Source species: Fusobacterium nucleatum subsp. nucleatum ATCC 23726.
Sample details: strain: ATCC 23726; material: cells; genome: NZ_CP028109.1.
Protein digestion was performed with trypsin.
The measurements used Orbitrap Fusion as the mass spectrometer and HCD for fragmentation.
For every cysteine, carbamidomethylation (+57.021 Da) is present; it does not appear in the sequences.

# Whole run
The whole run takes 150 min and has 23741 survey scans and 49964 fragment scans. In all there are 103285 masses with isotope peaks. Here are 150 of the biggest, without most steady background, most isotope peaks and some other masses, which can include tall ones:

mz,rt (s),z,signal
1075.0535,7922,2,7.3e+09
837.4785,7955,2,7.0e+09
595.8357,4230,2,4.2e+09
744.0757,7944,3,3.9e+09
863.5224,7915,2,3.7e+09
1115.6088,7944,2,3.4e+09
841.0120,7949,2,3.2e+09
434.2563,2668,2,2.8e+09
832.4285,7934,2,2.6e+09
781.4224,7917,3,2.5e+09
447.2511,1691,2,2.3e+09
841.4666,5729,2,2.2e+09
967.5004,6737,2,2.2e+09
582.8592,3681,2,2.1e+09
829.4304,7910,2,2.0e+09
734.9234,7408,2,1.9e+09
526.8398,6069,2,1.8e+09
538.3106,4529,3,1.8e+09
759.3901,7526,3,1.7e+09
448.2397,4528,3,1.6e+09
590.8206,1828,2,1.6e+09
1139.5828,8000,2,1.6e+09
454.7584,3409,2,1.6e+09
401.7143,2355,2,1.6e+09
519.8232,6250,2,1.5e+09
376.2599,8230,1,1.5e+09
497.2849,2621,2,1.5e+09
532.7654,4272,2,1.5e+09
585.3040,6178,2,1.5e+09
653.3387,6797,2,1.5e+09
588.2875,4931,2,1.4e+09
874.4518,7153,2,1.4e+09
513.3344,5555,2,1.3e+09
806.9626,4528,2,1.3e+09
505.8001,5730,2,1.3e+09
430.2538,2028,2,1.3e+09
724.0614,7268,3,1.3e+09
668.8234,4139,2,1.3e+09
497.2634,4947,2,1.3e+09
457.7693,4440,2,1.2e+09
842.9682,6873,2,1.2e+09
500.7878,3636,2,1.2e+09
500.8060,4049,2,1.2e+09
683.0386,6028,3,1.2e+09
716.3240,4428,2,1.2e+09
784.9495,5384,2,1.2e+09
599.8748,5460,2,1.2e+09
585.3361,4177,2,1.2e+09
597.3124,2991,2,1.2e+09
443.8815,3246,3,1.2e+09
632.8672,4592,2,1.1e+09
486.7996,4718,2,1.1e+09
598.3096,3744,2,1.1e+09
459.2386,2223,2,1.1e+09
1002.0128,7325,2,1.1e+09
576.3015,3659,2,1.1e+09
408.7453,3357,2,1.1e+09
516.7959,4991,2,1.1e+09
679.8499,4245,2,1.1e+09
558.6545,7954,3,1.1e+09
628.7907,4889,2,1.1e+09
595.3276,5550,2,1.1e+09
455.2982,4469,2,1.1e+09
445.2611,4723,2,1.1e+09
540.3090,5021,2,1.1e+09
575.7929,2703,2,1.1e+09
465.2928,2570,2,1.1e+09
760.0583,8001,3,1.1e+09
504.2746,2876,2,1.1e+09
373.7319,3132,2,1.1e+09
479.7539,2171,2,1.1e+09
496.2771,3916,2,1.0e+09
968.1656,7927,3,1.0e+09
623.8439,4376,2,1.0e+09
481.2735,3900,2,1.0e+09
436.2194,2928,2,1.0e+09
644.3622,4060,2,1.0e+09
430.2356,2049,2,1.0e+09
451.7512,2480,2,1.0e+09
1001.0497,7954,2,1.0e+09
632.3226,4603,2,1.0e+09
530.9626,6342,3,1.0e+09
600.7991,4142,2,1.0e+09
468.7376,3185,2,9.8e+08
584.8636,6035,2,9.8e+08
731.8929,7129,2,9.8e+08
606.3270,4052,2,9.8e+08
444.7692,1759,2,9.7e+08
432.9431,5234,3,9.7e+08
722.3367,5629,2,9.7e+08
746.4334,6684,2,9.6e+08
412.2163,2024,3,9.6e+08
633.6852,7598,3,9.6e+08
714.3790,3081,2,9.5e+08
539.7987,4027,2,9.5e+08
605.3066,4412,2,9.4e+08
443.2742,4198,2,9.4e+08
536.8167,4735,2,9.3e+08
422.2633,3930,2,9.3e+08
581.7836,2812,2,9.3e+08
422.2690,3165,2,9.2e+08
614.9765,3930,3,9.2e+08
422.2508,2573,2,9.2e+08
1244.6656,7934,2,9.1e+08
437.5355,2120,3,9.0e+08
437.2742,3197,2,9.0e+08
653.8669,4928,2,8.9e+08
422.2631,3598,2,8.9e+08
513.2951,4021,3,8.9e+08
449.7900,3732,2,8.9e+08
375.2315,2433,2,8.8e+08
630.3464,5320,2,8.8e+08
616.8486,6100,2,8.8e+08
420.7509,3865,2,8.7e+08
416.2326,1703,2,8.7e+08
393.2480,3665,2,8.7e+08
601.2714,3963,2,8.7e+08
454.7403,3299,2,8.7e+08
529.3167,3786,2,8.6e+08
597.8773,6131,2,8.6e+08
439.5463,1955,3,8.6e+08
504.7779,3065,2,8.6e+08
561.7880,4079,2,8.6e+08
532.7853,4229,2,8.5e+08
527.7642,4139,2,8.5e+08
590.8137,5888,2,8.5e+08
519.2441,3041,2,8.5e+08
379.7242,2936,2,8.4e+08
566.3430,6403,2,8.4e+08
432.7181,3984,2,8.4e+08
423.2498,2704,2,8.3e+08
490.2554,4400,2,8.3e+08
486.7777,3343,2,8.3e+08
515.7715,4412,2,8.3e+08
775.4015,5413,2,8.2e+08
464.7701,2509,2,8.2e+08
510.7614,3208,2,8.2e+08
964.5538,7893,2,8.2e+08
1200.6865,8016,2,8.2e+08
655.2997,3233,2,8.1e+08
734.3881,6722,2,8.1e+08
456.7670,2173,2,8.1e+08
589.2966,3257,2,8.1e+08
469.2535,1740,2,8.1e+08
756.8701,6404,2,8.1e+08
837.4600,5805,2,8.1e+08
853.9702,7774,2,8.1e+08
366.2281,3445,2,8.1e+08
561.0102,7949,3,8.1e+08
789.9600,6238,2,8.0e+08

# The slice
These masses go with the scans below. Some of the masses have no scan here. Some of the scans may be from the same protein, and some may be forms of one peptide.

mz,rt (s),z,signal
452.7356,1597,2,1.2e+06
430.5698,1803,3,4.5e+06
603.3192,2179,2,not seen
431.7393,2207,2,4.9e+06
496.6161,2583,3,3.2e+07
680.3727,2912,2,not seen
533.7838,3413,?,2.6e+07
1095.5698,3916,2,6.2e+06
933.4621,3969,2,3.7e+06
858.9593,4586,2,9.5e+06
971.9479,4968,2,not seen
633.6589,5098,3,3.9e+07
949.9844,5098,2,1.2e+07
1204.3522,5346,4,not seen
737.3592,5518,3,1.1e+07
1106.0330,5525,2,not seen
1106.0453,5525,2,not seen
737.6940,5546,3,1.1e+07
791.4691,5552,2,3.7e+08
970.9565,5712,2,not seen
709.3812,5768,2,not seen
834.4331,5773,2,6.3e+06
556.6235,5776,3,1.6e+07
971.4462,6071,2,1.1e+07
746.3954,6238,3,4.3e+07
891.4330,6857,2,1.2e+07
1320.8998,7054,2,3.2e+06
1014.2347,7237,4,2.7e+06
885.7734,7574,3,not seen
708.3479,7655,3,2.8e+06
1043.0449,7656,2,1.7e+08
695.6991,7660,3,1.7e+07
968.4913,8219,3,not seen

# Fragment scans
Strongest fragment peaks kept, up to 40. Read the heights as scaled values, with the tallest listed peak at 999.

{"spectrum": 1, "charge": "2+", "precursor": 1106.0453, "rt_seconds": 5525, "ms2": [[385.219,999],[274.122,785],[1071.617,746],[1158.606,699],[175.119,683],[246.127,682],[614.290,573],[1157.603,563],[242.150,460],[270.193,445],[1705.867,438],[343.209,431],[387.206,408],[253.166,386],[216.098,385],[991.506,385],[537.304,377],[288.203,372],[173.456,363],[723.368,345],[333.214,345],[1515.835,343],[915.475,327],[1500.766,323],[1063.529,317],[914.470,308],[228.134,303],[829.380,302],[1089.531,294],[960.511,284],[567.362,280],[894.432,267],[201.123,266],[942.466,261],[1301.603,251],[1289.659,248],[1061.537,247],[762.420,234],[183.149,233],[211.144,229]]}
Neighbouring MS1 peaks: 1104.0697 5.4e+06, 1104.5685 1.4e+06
Peptide: LRDGGDSQIFNLGNGEGFSVK with an M+1 precursor - 95%
Source protein: UDP-glucose 4-epimerase (galE, D5RCY1) (or a close relative)
Ion assignments: 253.166 = b2-NH3 | 270.193 = b2 | 333.214 = y3 | 385.219 = b3 | 537.304 = y5 | 614.290 = b6 | 723.368 = y7 | 829.380 = b8 | 894.432 = y9 | 914.470 = a9 | 915.475 = a9 M+1 | 942.466 = b9 | 1061.537 = a10 | 1089.531 = b10

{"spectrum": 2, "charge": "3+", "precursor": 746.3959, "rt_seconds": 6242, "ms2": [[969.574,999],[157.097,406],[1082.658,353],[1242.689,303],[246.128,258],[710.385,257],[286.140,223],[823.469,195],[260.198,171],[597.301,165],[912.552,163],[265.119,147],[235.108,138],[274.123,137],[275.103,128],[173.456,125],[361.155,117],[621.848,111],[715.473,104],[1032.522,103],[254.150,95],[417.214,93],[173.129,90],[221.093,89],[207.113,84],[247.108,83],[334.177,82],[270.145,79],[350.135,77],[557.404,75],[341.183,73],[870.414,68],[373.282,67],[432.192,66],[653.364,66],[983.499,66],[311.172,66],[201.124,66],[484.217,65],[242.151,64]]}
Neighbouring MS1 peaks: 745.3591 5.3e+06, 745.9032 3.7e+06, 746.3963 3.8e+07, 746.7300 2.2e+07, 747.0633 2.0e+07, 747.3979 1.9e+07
Peptide: no confident match

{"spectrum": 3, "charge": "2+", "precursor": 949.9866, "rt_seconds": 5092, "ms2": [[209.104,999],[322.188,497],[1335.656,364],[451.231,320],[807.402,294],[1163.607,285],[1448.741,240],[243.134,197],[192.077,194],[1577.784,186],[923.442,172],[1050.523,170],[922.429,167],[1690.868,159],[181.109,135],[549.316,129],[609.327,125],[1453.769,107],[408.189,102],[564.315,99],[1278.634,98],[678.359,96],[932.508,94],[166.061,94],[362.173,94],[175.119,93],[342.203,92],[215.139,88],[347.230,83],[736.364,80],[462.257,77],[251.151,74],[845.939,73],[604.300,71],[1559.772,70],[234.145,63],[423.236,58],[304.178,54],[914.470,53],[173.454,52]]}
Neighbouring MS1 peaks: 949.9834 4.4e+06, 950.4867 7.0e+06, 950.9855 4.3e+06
Peptide: AHLELGDLKDEEFLNR - 99%
Source protein: UDP-glucose 4-epimerase (galE, D5RCY1)
Ion assignments: 175.119 = y1 | 181.109 = a2 | 209.104 = b2 | 215.139 = internal LE-CO | 243.134 = internal LE | 251.151 = internal HL | 304.178 = b3-H2O | 322.188 = b3 | 423.236 = a4 | 451.231 = b4 | 549.316 = y4 | 564.315 = b5 | 678.359 = y5 | 736.364 = b7 | 807.402 = y6 | 845.939 = y14++ | 914.470 = y15++ | 922.429 = y7 | 1050.523 = y8 | 1163.607 = y9 | 1278.634 = y10 | 1335.656 = y11 | 1448.741 = y12 | 1559.772 = y13-H2O | 1577.784 = y13 | 1690.868 = y14

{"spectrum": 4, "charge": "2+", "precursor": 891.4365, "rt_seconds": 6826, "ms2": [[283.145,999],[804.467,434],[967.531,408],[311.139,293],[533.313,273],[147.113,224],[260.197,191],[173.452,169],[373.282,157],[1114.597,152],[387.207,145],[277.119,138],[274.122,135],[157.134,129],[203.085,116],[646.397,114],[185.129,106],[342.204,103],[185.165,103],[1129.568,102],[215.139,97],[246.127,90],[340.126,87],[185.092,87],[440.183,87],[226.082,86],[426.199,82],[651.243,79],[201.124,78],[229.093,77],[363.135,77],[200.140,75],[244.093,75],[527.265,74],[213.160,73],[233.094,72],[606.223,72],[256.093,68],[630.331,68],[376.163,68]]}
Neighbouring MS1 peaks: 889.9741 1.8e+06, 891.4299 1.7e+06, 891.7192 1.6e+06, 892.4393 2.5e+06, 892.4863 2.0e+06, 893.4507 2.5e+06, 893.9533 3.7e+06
Peptide: YFENNFYGTLCLLK - 99%
Source protein: UDP-glucose 4-epimerase (galE, D5RCY1)
Ion assignments: 147.113 = y1 | 215.139 = internal TL | 226.082 = internal EN-H2O | 229.093 = internal NN | 244.093 = internal EN | 246.127 = internal LC-CO | 260.197 = y2 | 274.122 = internal LC | 277.119 = internal FE | 283.145 = a2 | 311.139 = b2 | 373.282 = y3 | 376.163 = internal NNF | 387.207 = internal LCL | 440.183 = b3 | 533.313 = y4 | 646.397 = y5 | 651.243 = b5-NH3 | 804.467 = y7 | 967.531 = y8 | 1114.597 = y9

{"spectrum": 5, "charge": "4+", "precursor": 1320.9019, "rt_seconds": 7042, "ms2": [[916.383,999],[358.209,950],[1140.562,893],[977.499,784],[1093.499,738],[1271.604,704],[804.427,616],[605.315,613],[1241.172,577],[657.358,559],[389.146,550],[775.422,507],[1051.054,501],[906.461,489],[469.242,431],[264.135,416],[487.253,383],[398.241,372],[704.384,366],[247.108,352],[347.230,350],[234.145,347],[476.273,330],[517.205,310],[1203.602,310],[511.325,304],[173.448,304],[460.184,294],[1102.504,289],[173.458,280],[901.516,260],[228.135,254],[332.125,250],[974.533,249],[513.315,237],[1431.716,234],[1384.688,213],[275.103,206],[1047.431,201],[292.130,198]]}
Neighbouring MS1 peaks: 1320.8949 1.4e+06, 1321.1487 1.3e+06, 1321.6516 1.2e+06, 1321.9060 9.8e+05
Peptide: no peptide assigned

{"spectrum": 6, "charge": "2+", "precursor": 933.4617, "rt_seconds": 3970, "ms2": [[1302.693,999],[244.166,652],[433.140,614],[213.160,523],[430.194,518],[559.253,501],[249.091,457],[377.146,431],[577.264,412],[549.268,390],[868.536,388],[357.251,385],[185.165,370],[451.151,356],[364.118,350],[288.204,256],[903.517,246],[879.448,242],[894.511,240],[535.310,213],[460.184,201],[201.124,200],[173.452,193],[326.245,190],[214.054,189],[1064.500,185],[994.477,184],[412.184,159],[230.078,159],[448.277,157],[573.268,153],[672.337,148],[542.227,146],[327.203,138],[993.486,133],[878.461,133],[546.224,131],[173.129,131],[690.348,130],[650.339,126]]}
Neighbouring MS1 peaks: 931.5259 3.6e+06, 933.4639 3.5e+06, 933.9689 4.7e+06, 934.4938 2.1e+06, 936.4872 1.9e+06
Peptide: TM[Oxidation]DSIPGASSPASSITVTK - 90%
Source protein: Lipoprotein (HMPREF0397_1916, D5RFD1)
Ion assignments: 249.091 = b2 | 364.118 = b3 | 433.140 = b4-H2O | 448.277 = y4 | 451.151 = b4 | 546.224 = b5-H2O | 903.517 = y9 | 1302.693 = y14

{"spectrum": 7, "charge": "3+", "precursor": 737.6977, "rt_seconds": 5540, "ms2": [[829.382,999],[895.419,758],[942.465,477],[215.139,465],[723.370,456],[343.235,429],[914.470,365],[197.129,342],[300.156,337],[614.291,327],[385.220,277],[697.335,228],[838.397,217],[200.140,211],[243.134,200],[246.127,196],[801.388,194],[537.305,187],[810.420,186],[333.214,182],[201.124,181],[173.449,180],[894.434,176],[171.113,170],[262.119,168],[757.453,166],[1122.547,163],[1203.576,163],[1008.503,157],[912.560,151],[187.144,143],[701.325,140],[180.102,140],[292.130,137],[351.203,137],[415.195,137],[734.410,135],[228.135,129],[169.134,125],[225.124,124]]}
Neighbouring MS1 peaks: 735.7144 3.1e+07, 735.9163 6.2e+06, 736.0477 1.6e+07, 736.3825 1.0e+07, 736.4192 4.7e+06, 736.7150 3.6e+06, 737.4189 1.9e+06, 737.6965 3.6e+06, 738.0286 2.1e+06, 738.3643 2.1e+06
Peptide: LRDGGDSQIFNLGN[Deamidated]GEGFSVK - 99%
Source protein: UDP-glucose 4-epimerase (galE, D5RCY1) (or a close relative)
Ion assignments: 171.113 = internal LG | 200.140 = internal NL-CO | 228.135 = internal NL | 262.119 = internal FN | 292.130 = internal GFS | 333.214 = y3 | 385.220 = b3 | 415.195 = b8++ | 537.305 = y5 | 614.291 = b6 | 701.325 = b7 | 723.370 = y7 | 801.388 = a8 | 829.382 = b8 | 838.397 = y8 | 895.419 = y9 | 914.470 = a9 | 942.465 = b9 | 1008.503 = y10 | 1122.547 = y11 | 1203.576 = b11

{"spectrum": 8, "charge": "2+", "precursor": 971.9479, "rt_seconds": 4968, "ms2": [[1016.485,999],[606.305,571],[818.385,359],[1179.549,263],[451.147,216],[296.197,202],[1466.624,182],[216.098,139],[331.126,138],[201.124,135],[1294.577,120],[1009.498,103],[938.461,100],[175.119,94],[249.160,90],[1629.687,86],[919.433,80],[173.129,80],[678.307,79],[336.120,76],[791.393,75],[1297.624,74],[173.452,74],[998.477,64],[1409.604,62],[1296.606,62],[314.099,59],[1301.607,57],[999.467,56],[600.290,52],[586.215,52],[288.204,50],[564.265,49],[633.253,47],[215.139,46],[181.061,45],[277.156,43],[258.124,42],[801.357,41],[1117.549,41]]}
Peptide: ISIYGDDYPTPDGTCIR - 99%
Source protein: UDP-glucose 4-epimerase (galE, D5RCY1)
Ion assignments: 173.129 = a2 | 175.119 = y1 | 201.124 = b2 | 249.160 = internal IY-CO | 277.156 = internal IY | 288.204 = y2 | 296.197 = b3-H2O | 336.120 = internal YGD | 451.147 = internal YGDD | 606.305 = y5 | 801.357 = y7-NH3 | 818.385 = y7 | 919.433 = y8 | 998.477 = y9-H2O | 999.467 = y9-NH3 | 1016.485 = y9 | 1179.549 = y10 | 1294.577 = y11 | 1409.604 = y12 | 1466.624 = y13 | 1629.687 = y14

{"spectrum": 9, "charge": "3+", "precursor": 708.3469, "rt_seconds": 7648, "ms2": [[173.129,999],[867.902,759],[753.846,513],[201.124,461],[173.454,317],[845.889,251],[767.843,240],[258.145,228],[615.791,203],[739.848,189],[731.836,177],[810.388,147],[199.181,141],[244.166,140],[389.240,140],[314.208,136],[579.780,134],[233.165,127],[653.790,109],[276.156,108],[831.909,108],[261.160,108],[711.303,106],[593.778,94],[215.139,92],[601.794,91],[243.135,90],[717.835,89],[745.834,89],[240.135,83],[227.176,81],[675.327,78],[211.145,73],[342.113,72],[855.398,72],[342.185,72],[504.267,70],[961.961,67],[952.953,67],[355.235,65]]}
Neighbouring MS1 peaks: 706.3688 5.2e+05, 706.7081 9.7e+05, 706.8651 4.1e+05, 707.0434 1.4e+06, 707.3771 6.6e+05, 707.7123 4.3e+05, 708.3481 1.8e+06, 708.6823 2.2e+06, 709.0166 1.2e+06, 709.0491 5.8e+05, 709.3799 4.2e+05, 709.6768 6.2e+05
Peptide: TVLIQYFPTEFEIDLEK, carrying a calcium ion in place of two protons (+37.947 Da) at an undetermined site - 40%; alternatively something unlisted - 60%
Source protein: Lipoprotein (HMPREF0397_1916, D5RFD1), if the peptide is right
Ion assignments: 173.129 = a2 | 201.124 = b2 | 258.145 = y2-H2O | 276.156 = y2 | 314.208 = b3 | 355.235 = internal LIQ | 389.240 = y3 | 504.267 = y4 | 952.953 = y15-H2O++ | 961.961 = y15++

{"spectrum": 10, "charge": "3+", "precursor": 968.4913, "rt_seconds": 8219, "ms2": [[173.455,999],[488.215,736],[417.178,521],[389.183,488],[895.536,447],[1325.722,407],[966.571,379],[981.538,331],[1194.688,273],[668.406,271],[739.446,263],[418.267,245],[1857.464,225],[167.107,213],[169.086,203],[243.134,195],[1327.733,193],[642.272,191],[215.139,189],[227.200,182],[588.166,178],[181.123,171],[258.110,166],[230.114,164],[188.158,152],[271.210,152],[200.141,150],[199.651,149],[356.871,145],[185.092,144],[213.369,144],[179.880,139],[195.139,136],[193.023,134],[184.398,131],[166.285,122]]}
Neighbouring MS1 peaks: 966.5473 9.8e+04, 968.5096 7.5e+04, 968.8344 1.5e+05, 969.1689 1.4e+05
Peptide: unknown

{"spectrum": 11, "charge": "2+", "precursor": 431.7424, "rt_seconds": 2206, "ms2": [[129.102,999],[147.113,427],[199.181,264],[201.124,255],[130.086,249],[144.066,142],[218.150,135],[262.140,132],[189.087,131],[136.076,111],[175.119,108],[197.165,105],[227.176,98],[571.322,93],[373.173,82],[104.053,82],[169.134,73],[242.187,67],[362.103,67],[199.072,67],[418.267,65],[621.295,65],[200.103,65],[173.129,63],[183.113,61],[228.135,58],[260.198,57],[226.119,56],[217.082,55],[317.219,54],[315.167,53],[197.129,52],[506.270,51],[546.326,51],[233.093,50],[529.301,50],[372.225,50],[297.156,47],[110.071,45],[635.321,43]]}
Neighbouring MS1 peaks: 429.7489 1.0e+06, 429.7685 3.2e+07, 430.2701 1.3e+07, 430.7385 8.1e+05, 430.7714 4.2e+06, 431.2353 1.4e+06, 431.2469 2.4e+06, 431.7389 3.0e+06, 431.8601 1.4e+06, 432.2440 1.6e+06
Peptide: DTVQSIAK with an M+1 precursor - 85%; alternatively LKDDMIK - 10%
More than one sequence is compatible with the scan.
Ion assignments under the best match: 129.102 = y1-H2O | 130.086 = y1-NH3 | 147.113 = y1 | 189.087 = a2 | 199.072 = b2-H2O | 201.124 = y2-NH3 | 217.082 = b2 | 218.150 = y2 | 297.156 = internal VQS-H2O | 315.167 = internal VQS | 418.267 = y4 | 529.301 = y5-NH3 | 546.326 = y5

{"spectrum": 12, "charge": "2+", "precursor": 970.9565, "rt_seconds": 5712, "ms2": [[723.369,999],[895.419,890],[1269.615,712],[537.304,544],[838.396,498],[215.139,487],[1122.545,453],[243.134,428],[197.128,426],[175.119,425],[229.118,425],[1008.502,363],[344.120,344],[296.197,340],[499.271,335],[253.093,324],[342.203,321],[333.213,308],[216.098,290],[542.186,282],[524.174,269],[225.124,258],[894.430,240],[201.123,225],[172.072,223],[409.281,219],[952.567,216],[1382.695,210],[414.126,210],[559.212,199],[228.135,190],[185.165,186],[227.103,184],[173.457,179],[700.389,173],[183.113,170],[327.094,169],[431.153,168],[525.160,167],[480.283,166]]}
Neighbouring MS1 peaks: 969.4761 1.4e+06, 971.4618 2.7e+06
Peptide: NGGDSQIFNLGNGEGFSVK with an M+1 precursor - 90%
Source protein: UDP-glucose 4-epimerase (galE, D5RCY1)
Ion assignments: 172.072 = b2 | 327.094 = b4-NH3 | 333.213 = y3 | 344.120 = b4 | 414.126 = b5-NH3 | 431.153 = b5 | 480.283 = y4 | 537.304 = y5 | 542.186 = b6-NH3 | 559.212 = b6 | 723.369 = y7 | 894.430 = y9

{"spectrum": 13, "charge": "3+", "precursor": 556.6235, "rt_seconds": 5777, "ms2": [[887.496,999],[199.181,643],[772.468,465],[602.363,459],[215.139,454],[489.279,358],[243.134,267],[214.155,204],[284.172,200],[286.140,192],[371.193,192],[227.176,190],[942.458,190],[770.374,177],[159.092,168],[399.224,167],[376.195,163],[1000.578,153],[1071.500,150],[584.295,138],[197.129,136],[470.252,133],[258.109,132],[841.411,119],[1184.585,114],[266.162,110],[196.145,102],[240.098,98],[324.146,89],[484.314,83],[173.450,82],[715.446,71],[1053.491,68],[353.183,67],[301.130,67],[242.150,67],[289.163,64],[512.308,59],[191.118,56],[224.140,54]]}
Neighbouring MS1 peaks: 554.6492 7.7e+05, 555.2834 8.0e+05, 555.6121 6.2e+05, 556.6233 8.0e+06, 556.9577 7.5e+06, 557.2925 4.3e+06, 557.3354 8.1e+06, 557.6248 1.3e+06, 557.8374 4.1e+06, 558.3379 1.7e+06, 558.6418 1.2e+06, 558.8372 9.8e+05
Peptide: LEQIIETAWNWHK - 99%
Source protein: UDP-glucose 4-epimerase (galE, D5RCY1)
Ion assignments: 159.092 = imm(W) | 215.139 = a2 | 243.134 = b2 | 266.162 = y2-H2O | 284.172 = y2 | 353.183 = b3-H2O | 371.193 = b3 | 470.252 = y3 | 584.295 = y4 | 770.374 = y5 | 841.411 = y6 | 942.458 = y7 | 1053.491 = y8-H2O | 1071.500 = y8 | 1184.585 = y9
Further peaks fit a co-eluting peptide: LLDGLILSGGR/2 at m/z 557.34, with 227.176 = b2 | 289.163 = y3 | 376.195 = y4 | 399.224 = b4 | 489.279 = y5 | 512.308 = b5 | 602.363 = y6 | 715.446 = y7 | 772.468 = y8 | 887.496 = y9 | 1000.578 = y10

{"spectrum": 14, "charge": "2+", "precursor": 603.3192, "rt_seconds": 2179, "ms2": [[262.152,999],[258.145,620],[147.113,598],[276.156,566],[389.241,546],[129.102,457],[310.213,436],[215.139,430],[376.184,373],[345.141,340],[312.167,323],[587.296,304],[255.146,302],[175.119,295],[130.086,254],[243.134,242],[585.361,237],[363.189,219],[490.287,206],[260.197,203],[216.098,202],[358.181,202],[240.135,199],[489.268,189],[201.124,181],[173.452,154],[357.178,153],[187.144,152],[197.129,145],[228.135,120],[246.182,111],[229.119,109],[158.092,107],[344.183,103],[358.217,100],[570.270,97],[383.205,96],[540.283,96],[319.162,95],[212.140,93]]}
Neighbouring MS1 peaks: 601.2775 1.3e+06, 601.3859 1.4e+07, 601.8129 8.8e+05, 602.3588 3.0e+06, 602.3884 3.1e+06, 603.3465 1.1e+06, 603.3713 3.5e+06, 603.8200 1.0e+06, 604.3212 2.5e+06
Peptide: TTEEKVEEIK - 60%; alternatively something unlisted - 40%
Source protein: Hemerythrin HHE cation binding domain protein (HMPREF0397_1924, D5RFD9), if the peptide is right
Ion assignments: 129.102 = y1-H2O | 130.086 = y1-NH3 | 147.113 = y1 | 260.197 = y2 | 389.241 = y3

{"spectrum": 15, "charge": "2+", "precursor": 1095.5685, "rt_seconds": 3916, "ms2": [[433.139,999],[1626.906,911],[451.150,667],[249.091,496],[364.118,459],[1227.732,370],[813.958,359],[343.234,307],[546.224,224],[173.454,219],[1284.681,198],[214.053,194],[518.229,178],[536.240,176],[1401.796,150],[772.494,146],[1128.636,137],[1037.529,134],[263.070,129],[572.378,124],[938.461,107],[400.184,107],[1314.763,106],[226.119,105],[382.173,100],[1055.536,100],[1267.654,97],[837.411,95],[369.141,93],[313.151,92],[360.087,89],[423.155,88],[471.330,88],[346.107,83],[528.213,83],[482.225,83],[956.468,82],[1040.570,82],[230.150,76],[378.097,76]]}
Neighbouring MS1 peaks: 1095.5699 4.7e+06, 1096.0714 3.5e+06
Against scan 6, this peptide measures about 324.21 Da heavier. Recurring here: scan 6's b2, b3 and b4. Moved by the same mass: that scan's y4 to 772.494 (y7 here), y9 to 1227.732 (y12 here), y14 to 1626.906 (y17 here).
Peptide: TM[Oxidation]DSIPGASSPASSITVTKPVK - 99%
Source protein: Lipoprotein (HMPREF0397_1916, D5RFD1)
Ion assignments: 226.119 = internal PGA | 230.150 = internal TK | 249.091 = b2 | 263.070 = internal M[Oxidation]D | 313.151 = internal PGAS | 343.234 = y3 | 346.107 = b3-H2O | 364.118 = b3 | 400.184 = internal PGASS | 423.155 = a4 | 433.139 = b4-H2O | 451.150 = b4 | 471.330 = y4 | 546.224 = b5-H2O | 572.378 = y5 | 772.494 = y7 | 813.958 = y17++ | 1227.732 = y12 | 1314.763 = y13 | 1401.796 = y14 | 1626.906 = y17

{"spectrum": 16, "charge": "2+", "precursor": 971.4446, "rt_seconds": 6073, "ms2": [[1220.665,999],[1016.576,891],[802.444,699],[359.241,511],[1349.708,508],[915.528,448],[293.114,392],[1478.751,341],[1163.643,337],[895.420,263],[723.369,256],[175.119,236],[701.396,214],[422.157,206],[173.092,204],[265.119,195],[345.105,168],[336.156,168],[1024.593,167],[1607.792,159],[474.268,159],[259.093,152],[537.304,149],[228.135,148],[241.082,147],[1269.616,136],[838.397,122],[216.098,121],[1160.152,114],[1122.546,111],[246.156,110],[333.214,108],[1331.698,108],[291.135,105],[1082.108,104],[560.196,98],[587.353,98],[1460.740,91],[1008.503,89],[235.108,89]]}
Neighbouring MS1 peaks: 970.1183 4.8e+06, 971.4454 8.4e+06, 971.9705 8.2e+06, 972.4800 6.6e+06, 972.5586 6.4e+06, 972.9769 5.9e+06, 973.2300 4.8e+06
Against scan 7, this peptide measures about 269.20 Da lighter. Recurring here: that scan's y3, y5, y7, y8, y9, y10 and y11. Moved by the same mass: scan 7's b8 to 560.196 (b6 here).
Peptide: DGGDSQIFNLGN[Deamidated]GEGFSVK - 99%
Source protein: UDP-glucose 4-epimerase (galE, D5RCY1) (or a close relative)
Ion assignments: 333.214 = y3 | 345.105 = b4 | 537.304 = y5 | 560.196 = b6 | 723.369 = y7 | 838.397 = y8 | 895.420 = y9 | 1008.503 = y10 | 1122.546 = y11 | 1269.616 = y12

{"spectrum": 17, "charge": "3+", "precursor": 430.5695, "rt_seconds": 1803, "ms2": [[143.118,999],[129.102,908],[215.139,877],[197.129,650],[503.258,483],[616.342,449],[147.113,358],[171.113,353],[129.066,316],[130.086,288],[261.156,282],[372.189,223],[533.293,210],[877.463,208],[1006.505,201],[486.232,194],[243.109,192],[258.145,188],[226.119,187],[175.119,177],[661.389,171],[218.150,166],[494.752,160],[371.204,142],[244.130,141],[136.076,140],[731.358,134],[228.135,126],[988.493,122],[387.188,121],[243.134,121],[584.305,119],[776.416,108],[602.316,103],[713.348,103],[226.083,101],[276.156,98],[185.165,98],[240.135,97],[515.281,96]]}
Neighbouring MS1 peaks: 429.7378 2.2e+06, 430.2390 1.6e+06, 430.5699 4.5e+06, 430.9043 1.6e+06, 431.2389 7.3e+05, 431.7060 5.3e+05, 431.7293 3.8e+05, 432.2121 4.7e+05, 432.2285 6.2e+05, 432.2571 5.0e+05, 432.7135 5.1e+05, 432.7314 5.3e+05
Peptide: LGIETDKKEEK - 99%
Source protein: Papain family cysteine protease (HMPREF0397_1736, D5REV1)
Ion assignments: 129.102 = y1-H2O | 130.086 = y1-NH3 | 143.118 = a2 | 147.113 = y1 | 171.113 = b2 | 258.145 = y2-H2O | 276.156 = y2 | 387.188 = y3-H2O | 494.752 = y8-H2O++ | 515.281 = y4-H2O | 533.293 = y4 | 661.389 = y5 | 776.416 = y6 | 877.463 = y7 | 988.493 = y8-H2O | 1006.505 = y8

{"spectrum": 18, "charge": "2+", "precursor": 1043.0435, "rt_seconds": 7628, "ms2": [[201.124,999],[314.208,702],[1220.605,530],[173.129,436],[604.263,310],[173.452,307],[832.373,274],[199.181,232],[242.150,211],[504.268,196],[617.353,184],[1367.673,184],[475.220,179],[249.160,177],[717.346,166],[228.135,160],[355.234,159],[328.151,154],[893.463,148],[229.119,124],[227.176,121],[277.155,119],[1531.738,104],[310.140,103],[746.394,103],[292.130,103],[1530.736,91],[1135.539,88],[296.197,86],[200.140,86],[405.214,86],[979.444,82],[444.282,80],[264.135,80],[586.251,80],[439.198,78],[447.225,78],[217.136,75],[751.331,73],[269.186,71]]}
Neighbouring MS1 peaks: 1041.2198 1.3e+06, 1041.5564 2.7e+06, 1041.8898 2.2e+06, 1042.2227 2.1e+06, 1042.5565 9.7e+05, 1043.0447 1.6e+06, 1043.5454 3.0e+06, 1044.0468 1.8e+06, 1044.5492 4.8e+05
Peptide: TVLIQYFPTEFEIDLEK - 99%
Source protein: Lipoprotein (HMPREF0397_1916, D5RFD1)
Ion assignments: 173.129 = a2 | 199.181 = internal LI-CO | 201.124 = b2 | 227.176 = internal LI | 229.119 = internal ID | 242.150 = internal IQ | 264.135 = internal QY-CO | 292.130 = internal QY | 296.197 = b3-H2O | 310.140 = internal PTE-H2O | 314.208 = b3 | 328.151 = internal PTE | 355.234 = internal LIQ | 405.214 = internal IQY | 439.198 = internal QYF | 475.220 = internal FPTE | 504.268 = y4 | 604.263 = internal PTEFE | 617.353 = y5 | 717.346 = internal PTEFEI | 746.394 = y6 | 893.463 = y7 | 1220.605 = y10 | 1367.673 = y11 | 1530.736 = y12 | 1531.738 = y12 M+1

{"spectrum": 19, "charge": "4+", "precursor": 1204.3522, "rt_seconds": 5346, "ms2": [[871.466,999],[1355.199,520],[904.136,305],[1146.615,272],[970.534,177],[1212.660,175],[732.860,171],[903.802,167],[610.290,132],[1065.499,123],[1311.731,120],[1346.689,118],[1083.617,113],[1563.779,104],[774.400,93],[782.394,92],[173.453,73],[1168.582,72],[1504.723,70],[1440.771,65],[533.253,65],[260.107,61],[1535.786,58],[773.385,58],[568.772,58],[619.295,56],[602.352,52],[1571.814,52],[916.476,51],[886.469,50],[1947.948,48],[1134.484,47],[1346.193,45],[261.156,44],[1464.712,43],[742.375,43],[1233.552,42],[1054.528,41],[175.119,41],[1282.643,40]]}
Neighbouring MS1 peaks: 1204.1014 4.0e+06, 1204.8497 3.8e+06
Peptide: no confident match

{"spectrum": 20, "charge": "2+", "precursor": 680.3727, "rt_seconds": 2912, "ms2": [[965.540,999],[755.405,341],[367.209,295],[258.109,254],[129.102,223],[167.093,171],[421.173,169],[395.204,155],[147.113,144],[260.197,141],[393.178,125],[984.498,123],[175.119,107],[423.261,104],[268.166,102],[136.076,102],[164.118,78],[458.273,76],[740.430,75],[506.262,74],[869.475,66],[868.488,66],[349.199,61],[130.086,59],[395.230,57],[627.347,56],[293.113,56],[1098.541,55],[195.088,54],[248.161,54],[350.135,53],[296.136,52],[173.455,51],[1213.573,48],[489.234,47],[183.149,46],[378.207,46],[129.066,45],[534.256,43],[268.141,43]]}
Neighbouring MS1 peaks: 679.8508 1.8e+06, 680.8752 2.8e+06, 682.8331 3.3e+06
Peptide: VTGHPIPAEVSPR - 90%
Source protein: UDP-glucose 4-epimerase (galE, D5RCY1)
Ion assignments: 175.119 = y1 | 296.136 = internal TGH | 367.209 = a4 | 378.207 = y7++ | 395.204 = b4 | 458.273 = y4 | 755.405 = y7 | 868.488 = y8 | 965.540 = y9
Further peaks fit a co-eluting peptide: ELREVLEDNNK/2 at m/z 679.85, with 147.113 = y1 | 627.347 = b5 | 740.430 = b6 | 869.475 = b7 | 984.498 = b8 | 1098.541 = b9

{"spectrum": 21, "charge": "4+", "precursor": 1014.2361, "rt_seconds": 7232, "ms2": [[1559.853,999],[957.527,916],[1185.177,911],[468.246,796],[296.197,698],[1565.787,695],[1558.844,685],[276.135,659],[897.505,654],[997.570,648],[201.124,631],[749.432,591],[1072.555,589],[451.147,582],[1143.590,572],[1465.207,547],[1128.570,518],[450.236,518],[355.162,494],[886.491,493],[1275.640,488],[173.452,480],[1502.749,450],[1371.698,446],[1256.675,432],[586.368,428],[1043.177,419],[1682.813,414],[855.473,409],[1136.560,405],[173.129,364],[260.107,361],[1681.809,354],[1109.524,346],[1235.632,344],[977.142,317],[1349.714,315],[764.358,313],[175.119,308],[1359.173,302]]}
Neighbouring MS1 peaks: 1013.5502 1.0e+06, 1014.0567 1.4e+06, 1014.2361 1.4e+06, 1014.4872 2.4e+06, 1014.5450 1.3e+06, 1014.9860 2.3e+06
Peptide: ISIYGDDYPTPDGTCIRDYIHVMDLADAHYLALNR - 90%
Source protein: UDP-glucose 4-epimerase (galE, D5RCY1)
Ion assignments: 173.129 = a2 | 175.119 = y1 | 201.124 = b2 | 296.197 = b3-H2O | 451.147 = internal YGDD | 586.368 = y5 | 749.432 = y6 | 886.491 = y7 | 957.527 = y8 | 977.142 = y25+++ | 1043.177 = y27+++ | 1072.555 = y9 | 1143.590 = y10 | 1256.675 = y11 | 1359.173 = y23++ | 1371.698 = y12 | 1465.207 = y25++ | 1502.749 = y13

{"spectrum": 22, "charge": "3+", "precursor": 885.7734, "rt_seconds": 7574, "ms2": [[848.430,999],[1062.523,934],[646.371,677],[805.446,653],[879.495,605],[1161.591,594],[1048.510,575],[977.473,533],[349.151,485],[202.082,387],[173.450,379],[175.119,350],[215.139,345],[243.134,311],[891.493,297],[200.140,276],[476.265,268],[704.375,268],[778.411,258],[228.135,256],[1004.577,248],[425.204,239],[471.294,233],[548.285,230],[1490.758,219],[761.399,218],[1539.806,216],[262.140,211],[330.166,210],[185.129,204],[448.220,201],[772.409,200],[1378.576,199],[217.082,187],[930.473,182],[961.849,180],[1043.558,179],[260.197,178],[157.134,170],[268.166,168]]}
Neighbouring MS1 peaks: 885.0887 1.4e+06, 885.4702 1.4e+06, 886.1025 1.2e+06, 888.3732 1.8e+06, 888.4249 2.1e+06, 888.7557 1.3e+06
Peptide: SNFVITCESLYADYLGTYQGIIK - 60%; alternatively something unlisted - 40%
Source protein: Lipoprotein (HMPREF0397_1916, D5RFD1), if the peptide is right
Ion assignments: 202.082 = b2 | 260.197 = y2 | 349.151 = b3 | 448.220 = b4 | 805.446 = y7-NH3 | 879.495 = y8

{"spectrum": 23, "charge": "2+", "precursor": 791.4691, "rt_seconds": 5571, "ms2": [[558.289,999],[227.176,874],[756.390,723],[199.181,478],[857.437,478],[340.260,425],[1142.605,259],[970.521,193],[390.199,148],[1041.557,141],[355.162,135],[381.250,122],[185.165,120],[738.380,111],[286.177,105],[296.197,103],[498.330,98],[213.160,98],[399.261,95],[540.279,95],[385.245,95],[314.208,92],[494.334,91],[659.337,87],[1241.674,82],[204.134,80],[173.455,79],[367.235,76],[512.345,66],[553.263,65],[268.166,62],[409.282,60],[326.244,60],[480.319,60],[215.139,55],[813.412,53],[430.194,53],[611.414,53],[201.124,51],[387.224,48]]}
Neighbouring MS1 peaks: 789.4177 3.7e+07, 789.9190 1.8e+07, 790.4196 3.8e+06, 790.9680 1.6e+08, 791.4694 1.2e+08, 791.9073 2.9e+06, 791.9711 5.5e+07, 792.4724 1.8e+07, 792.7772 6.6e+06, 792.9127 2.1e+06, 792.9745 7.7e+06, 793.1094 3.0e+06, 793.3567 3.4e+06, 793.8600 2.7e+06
Peptide: unknown

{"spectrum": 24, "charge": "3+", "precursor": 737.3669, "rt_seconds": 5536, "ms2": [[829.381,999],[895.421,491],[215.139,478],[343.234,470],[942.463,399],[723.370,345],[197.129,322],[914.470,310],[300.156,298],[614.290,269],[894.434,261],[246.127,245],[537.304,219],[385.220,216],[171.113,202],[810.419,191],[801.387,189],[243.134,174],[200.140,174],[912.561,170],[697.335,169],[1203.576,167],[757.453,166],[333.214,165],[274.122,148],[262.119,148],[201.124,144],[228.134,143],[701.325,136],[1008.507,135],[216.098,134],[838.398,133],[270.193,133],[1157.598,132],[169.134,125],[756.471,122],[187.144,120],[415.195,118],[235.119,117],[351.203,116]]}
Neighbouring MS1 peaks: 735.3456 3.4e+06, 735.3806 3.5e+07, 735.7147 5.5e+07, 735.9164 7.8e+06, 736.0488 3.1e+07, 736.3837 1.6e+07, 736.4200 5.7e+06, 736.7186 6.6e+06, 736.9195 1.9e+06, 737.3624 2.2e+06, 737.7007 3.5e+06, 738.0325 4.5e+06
Against scan 7, this peptide measures about 0.99 Da lighter. Recurring here: scan 7's b7, b8, b8++, b9, b11, y3, y5 and y7. Moved by the same mass: scan 7's y9 to 894.434.
Peptide: LRDGGDSQIFNLGNGEGFSVK - 99%
Source protein: UDP-glucose 4-epimerase (galE, D5RCY1) (or a close relative)
Ion assignments: 270.193 = b2 | 333.214 = y3 | 385.220 = b3 | 415.195 = b8++ | 537.304 = y5 | 614.290 = b6 | 701.325 = b7 | 723.370 = y7 | 801.387 = a8 | 829.381 = b8 | 894.434 = y9 | 914.470 = a9 | 942.463 = b9 | 1203.576 = b11

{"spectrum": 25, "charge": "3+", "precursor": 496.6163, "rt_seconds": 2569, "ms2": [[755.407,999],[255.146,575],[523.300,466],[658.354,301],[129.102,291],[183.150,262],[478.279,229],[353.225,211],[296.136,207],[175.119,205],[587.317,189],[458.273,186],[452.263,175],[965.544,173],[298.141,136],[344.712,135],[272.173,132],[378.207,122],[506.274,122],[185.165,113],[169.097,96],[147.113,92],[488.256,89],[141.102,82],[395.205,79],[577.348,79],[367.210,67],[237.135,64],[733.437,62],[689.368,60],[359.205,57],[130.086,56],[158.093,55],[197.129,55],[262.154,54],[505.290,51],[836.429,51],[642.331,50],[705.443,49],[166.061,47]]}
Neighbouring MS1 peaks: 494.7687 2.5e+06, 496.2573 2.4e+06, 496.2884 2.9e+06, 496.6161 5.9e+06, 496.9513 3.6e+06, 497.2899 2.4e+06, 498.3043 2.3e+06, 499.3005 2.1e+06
Against scan 20, the neutral mass is about 128.10 Da heavier. The peaks in common include scan 20's y1, y4, y7, y7++ and y9. Moved by the same mass: scan 20's b4 to 523.300 (b5 here).
Peptide: KVTGHPIPAEVSPR - 99%
Source protein: UDP-glucose 4-epimerase (galE, D5RCY1)
Ion assignments: 141.102 = internal PA-CO | 158.093 = y1-NH3 | 169.097 = internal PA | 175.119 = y1 | 255.146 = y2-NH3 | 262.154 = b5++ | 272.173 = y2 | 296.136 = internal TGH | 298.141 = internal PAE | 359.205 = y3 | 378.207 = y7++ | 395.205 = internal VTGH | 458.273 = y4 | 505.290 = b5-H2O | 506.274 = b5-NH3 | 523.300 = b5 | 587.317 = y5 | 658.354 = y6 | 705.443 = a7 | 733.437 = b7 | 755.407 = y7 | 965.544 = y9

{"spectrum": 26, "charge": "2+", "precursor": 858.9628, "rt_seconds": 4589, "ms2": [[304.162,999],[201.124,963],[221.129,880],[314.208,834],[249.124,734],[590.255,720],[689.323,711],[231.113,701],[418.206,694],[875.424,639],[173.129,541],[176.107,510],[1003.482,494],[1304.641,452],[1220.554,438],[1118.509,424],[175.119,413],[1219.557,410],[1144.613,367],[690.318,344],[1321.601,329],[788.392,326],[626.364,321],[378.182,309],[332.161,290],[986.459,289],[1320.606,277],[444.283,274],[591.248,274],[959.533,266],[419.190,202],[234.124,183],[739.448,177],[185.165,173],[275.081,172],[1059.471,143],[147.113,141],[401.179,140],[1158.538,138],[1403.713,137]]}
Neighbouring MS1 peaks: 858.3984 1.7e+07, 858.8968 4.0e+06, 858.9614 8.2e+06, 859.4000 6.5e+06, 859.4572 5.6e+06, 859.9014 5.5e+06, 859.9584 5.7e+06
Peptide: SILVCGGAGYIGSHVVK - 99%
Source protein: UDP-glucose 4-epimerase (galE, D5RCY1)
Ion assignments: 147.113 = y1 | 173.129 = a2 | 201.124 = b2 | 275.081 = internal CGG | 314.208 = b3 | 626.364 = y6 | 739.448 = y7 | 959.533 = y9 | 1144.613 = y12 | 1304.641 = y13 | 1403.713 = y14
Further peaks fit a co-eluting peptide: FTFTTDQSVVGDNER/2 at m/z 858.40, with 175.119 = y1 | 249.124 = b2 | 304.162 = y2 | 418.206 = y3 | 590.255 = y5 | 689.323 = y6 | 788.392 = y7 | 875.424 = y8 | 1003.482 = y9 | 1118.509 = y10 | 1219.557 = y11 | 1320.606 = y12

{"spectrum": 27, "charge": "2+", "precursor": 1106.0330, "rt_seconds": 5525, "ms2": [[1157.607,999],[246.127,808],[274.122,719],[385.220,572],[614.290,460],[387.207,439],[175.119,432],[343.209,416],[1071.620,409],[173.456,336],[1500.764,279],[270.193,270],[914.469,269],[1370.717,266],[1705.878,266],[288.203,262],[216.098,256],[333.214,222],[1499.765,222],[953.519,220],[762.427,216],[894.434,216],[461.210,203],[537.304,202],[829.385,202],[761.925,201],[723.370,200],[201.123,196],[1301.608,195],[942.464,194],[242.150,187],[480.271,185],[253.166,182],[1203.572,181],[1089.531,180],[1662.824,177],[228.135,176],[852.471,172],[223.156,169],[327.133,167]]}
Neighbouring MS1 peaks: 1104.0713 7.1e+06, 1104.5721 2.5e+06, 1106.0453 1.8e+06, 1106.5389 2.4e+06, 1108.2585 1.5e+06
The same neutral mass as scan 7, in a different charge state and at about the same time. Shared peaks include scan 7's b3, b6, b8, b9, b11, y3, y5 and y7.
Peptide: LRDGGDSQIFNLGN[Deamidated]GEGFSVK - 50%; alternatively LRDGGDSQIFNLGNGEGFSVK with an M+1 precursor - 35%; alternatively something unlisted - 15%
Source protein: UDP-glucose 4-epimerase (galE, D5RCY1) (or a close relative)
Ion assignments under the best match: 253.166 = b2-NH3 | 270.193 = b2 | 333.214 = y3 | 385.220 = b3 | 537.304 = y5 | 614.290 = b6 | 723.370 = y7 | 829.385 = b8 | 914.469 = a9 | 942.464 = b9 | 1089.531 = b10 | 1203.572 = b11

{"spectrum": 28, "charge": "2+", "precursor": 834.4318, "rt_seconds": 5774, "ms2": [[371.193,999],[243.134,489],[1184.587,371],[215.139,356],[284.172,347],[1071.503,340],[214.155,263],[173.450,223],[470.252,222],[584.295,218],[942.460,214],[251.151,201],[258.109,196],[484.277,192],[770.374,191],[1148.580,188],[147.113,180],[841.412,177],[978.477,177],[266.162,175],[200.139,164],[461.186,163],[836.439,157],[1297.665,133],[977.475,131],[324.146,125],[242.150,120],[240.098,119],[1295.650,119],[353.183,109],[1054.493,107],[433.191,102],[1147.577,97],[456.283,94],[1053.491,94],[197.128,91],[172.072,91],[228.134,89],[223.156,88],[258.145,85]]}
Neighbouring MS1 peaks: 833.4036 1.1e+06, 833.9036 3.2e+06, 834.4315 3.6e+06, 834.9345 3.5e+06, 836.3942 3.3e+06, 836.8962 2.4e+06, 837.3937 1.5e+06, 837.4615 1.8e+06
The same neutral mass as scan 13, in a different charge state and at about the same time. Shared peaks include that scan's y2, y3, y4, y5, y6, y7, y8 and y9.
Peptide: LEQIIETAWNWHK - 99%
Source protein: UDP-glucose 4-epimerase (galE, D5RCY1)
Ion assignments: 147.113 = y1 | 214.155 = internal QI-CO | 215.139 = a2 | 240.098 = internal EQ-H2O | 242.150 = internal QI | 243.134 = b2 | 258.109 = internal EQ | 266.162 = y2-H2O | 284.172 = y2 | 324.146 = internal WH | 353.183 = b3-H2O | 371.193 = b3 | 456.283 = a4 | 470.252 = y3 | 484.277 = b4 | 584.295 = y4 | 770.374 = y5 | 841.412 = y6 | 942.460 = y7 | 1053.491 = y8-H2O | 1054.493 = y8-H2O M+1 | 1071.503 = y8 | 1184.587 = y9 | 1297.665 = y10

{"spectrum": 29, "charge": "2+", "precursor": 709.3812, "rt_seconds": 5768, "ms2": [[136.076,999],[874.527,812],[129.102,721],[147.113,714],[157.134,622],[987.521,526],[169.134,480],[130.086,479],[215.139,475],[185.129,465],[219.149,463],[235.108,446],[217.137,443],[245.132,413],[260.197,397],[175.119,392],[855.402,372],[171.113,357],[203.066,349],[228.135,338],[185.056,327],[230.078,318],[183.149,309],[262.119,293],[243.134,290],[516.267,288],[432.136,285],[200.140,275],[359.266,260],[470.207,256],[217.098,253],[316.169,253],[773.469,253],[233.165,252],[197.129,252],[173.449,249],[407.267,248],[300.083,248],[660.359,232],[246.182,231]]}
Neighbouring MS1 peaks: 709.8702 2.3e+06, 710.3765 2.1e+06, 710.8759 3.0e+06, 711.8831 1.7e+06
Peptide: FNEQEIHLFLK - 90%
Source protein: Acetyltransferase, GNAT family (HMPREF0397_0192, D5RAF7)
Ion assignments: 129.102 = y1-H2O | 130.086 = y1-NH3 | 147.113 = y1 | 260.197 = y2 | 262.119 = b2 | 407.267 = y3

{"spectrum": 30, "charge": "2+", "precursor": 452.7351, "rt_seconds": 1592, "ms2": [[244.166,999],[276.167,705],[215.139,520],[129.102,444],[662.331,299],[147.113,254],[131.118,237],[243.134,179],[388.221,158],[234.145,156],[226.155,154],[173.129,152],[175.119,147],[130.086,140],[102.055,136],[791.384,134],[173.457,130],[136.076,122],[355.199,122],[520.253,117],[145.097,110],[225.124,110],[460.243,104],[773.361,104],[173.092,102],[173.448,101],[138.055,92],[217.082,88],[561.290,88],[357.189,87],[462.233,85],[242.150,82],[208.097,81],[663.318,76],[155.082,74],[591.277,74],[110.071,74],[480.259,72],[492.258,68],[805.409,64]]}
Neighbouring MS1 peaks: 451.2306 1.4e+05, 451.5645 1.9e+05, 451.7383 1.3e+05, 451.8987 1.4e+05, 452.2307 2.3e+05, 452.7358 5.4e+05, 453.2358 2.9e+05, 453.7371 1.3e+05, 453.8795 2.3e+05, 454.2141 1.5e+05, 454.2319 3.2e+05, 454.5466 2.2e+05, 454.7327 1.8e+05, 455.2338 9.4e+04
Peptide: LETTSEPK - 99%
Source protein: Hemerythrin HHE cation binding domain protein (HMPREF0397_1924, D5RFD9)
Ion assignments: 102.055 = imm(E) | 129.102 = y1-H2O | 130.086 = y1-NH3 | 147.113 = y1 | 215.139 = a2 | 217.082 = internal SE | 225.124 = b2-H2O | 226.155 = y2-H2O | 243.134 = b2 | 244.166 = y2 | 355.199 = y3-H2O | 460.243 = y4 | 561.290 = y5 | 662.331 = y6 | 773.361 = y7-H2O | 791.384 = y7

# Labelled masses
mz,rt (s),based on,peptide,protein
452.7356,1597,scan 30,LETTSEPK,Hemerythrin HHE cation binding domain protein (D5RFD9)
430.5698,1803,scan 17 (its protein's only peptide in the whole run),LGIETDKKEEK,Papain family cysteine protease (D5REV1) (rests on one peptide)
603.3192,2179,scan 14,TTEEKVEEIK (uncertain),"Hemerythrin HHE cation binding domain protein (D5RFD9), if the peptide is right"
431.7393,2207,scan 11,DTVQSIAK with an M+1 precursor,-
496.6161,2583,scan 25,KVTGHPIPAEVSPR,galE
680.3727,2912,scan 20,VTGHPIPAEVSPR,galE
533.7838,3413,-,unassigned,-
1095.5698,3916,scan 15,TM[Oxidation]DSIPGASSPASSITVTKPVK,Lipoprotein (D5RFD1)
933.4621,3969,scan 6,TM[Oxidation]DSIPGASSPASSITVTK,Lipoprotein (D5RFD1)
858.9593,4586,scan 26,SILVCGGAGYIGSHVVK,galE
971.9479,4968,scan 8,ISIYGDDYPTPDGTCIR,galE
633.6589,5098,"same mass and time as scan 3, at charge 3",AHLELGDLKDEEFLNR,galE
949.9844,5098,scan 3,AHLELGDLKDEEFLNR,galE
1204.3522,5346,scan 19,unassigned,-
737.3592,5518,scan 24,LRDGGDSQIFNLGNGEGFSVK,galE (or a close relative)
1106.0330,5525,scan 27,LRDGGDSQIFNLGN[Deamidated]GEGFSVK (modification uncertain),galE (or a close relative)
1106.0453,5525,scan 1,LRDGGDSQIFNLGNGEGFSVK with an M+1 precursor,galE (or a close relative)
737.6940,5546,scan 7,LRDGGDSQIFNLGN[Deamidated]GEGFSVK,galE (or a close relative)
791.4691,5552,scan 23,unassigned,-
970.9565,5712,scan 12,NGGDSQIFNLGNGEGFSVK with an M+1 precursor,galE
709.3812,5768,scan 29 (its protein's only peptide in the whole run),FNEQEIHLFLK,"Acetyltransferase, GNAT family (D5RAF7) (rests on one peptide)"
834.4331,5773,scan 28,LEQIIETAWNWHK,galE
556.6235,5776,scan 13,LEQIIETAWNWHK,galE
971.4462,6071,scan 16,DGGDSQIFNLGN[Deamidated]GEGFSVK,galE (or a close relative)
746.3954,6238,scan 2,unassigned,-
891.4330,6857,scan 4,YFENNFYGTLCLLK,galE
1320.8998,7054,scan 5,unassigned,-
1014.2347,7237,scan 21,ISIYGDDYPTPDGTCIRDYIHVMDLADAHYLALNR,galE
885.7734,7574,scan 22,SNFVITCESLYADYLGTYQGIIK (uncertain),"Lipoprotein (D5RFD1), if the peptide is right"
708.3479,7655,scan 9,"TVLIQYFPTEFEIDLEK plus a calcium ion in place of two protons (+37.947 Da), site not determined (only a guess)","Lipoprotein (D5RFD1), if the peptide is right"
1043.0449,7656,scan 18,TVLIQYFPTEFEIDLEK,Lipoprotein (D5RFD1)
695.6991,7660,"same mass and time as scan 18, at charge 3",TVLIQYFPTEFEIDLEK,Lipoprotein (D5RFD1)
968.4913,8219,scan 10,unassigned,-

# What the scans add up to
- Scans 1, 3, 4, 7, 8, 12, 13, 16, 20, 21, 24, 25, 26, 27 and 28: 11 peptides of UDP-glucose 4-epimerase (galE, D5RCY1). These scans cover residues 2-18, 45-60, 89-102, 205-260, 268-281 and 309-321 of its 329 residues. 2 of the peptides could also come from a close relative.
- Scans 6, 15 and 18: 3 peptides of Lipoprotein (HMPREF0397_1916, D5RFD1). These scans cover residues 35-51 and 127-148 of its 148 residues. Scans 9 and 22 may belong here too.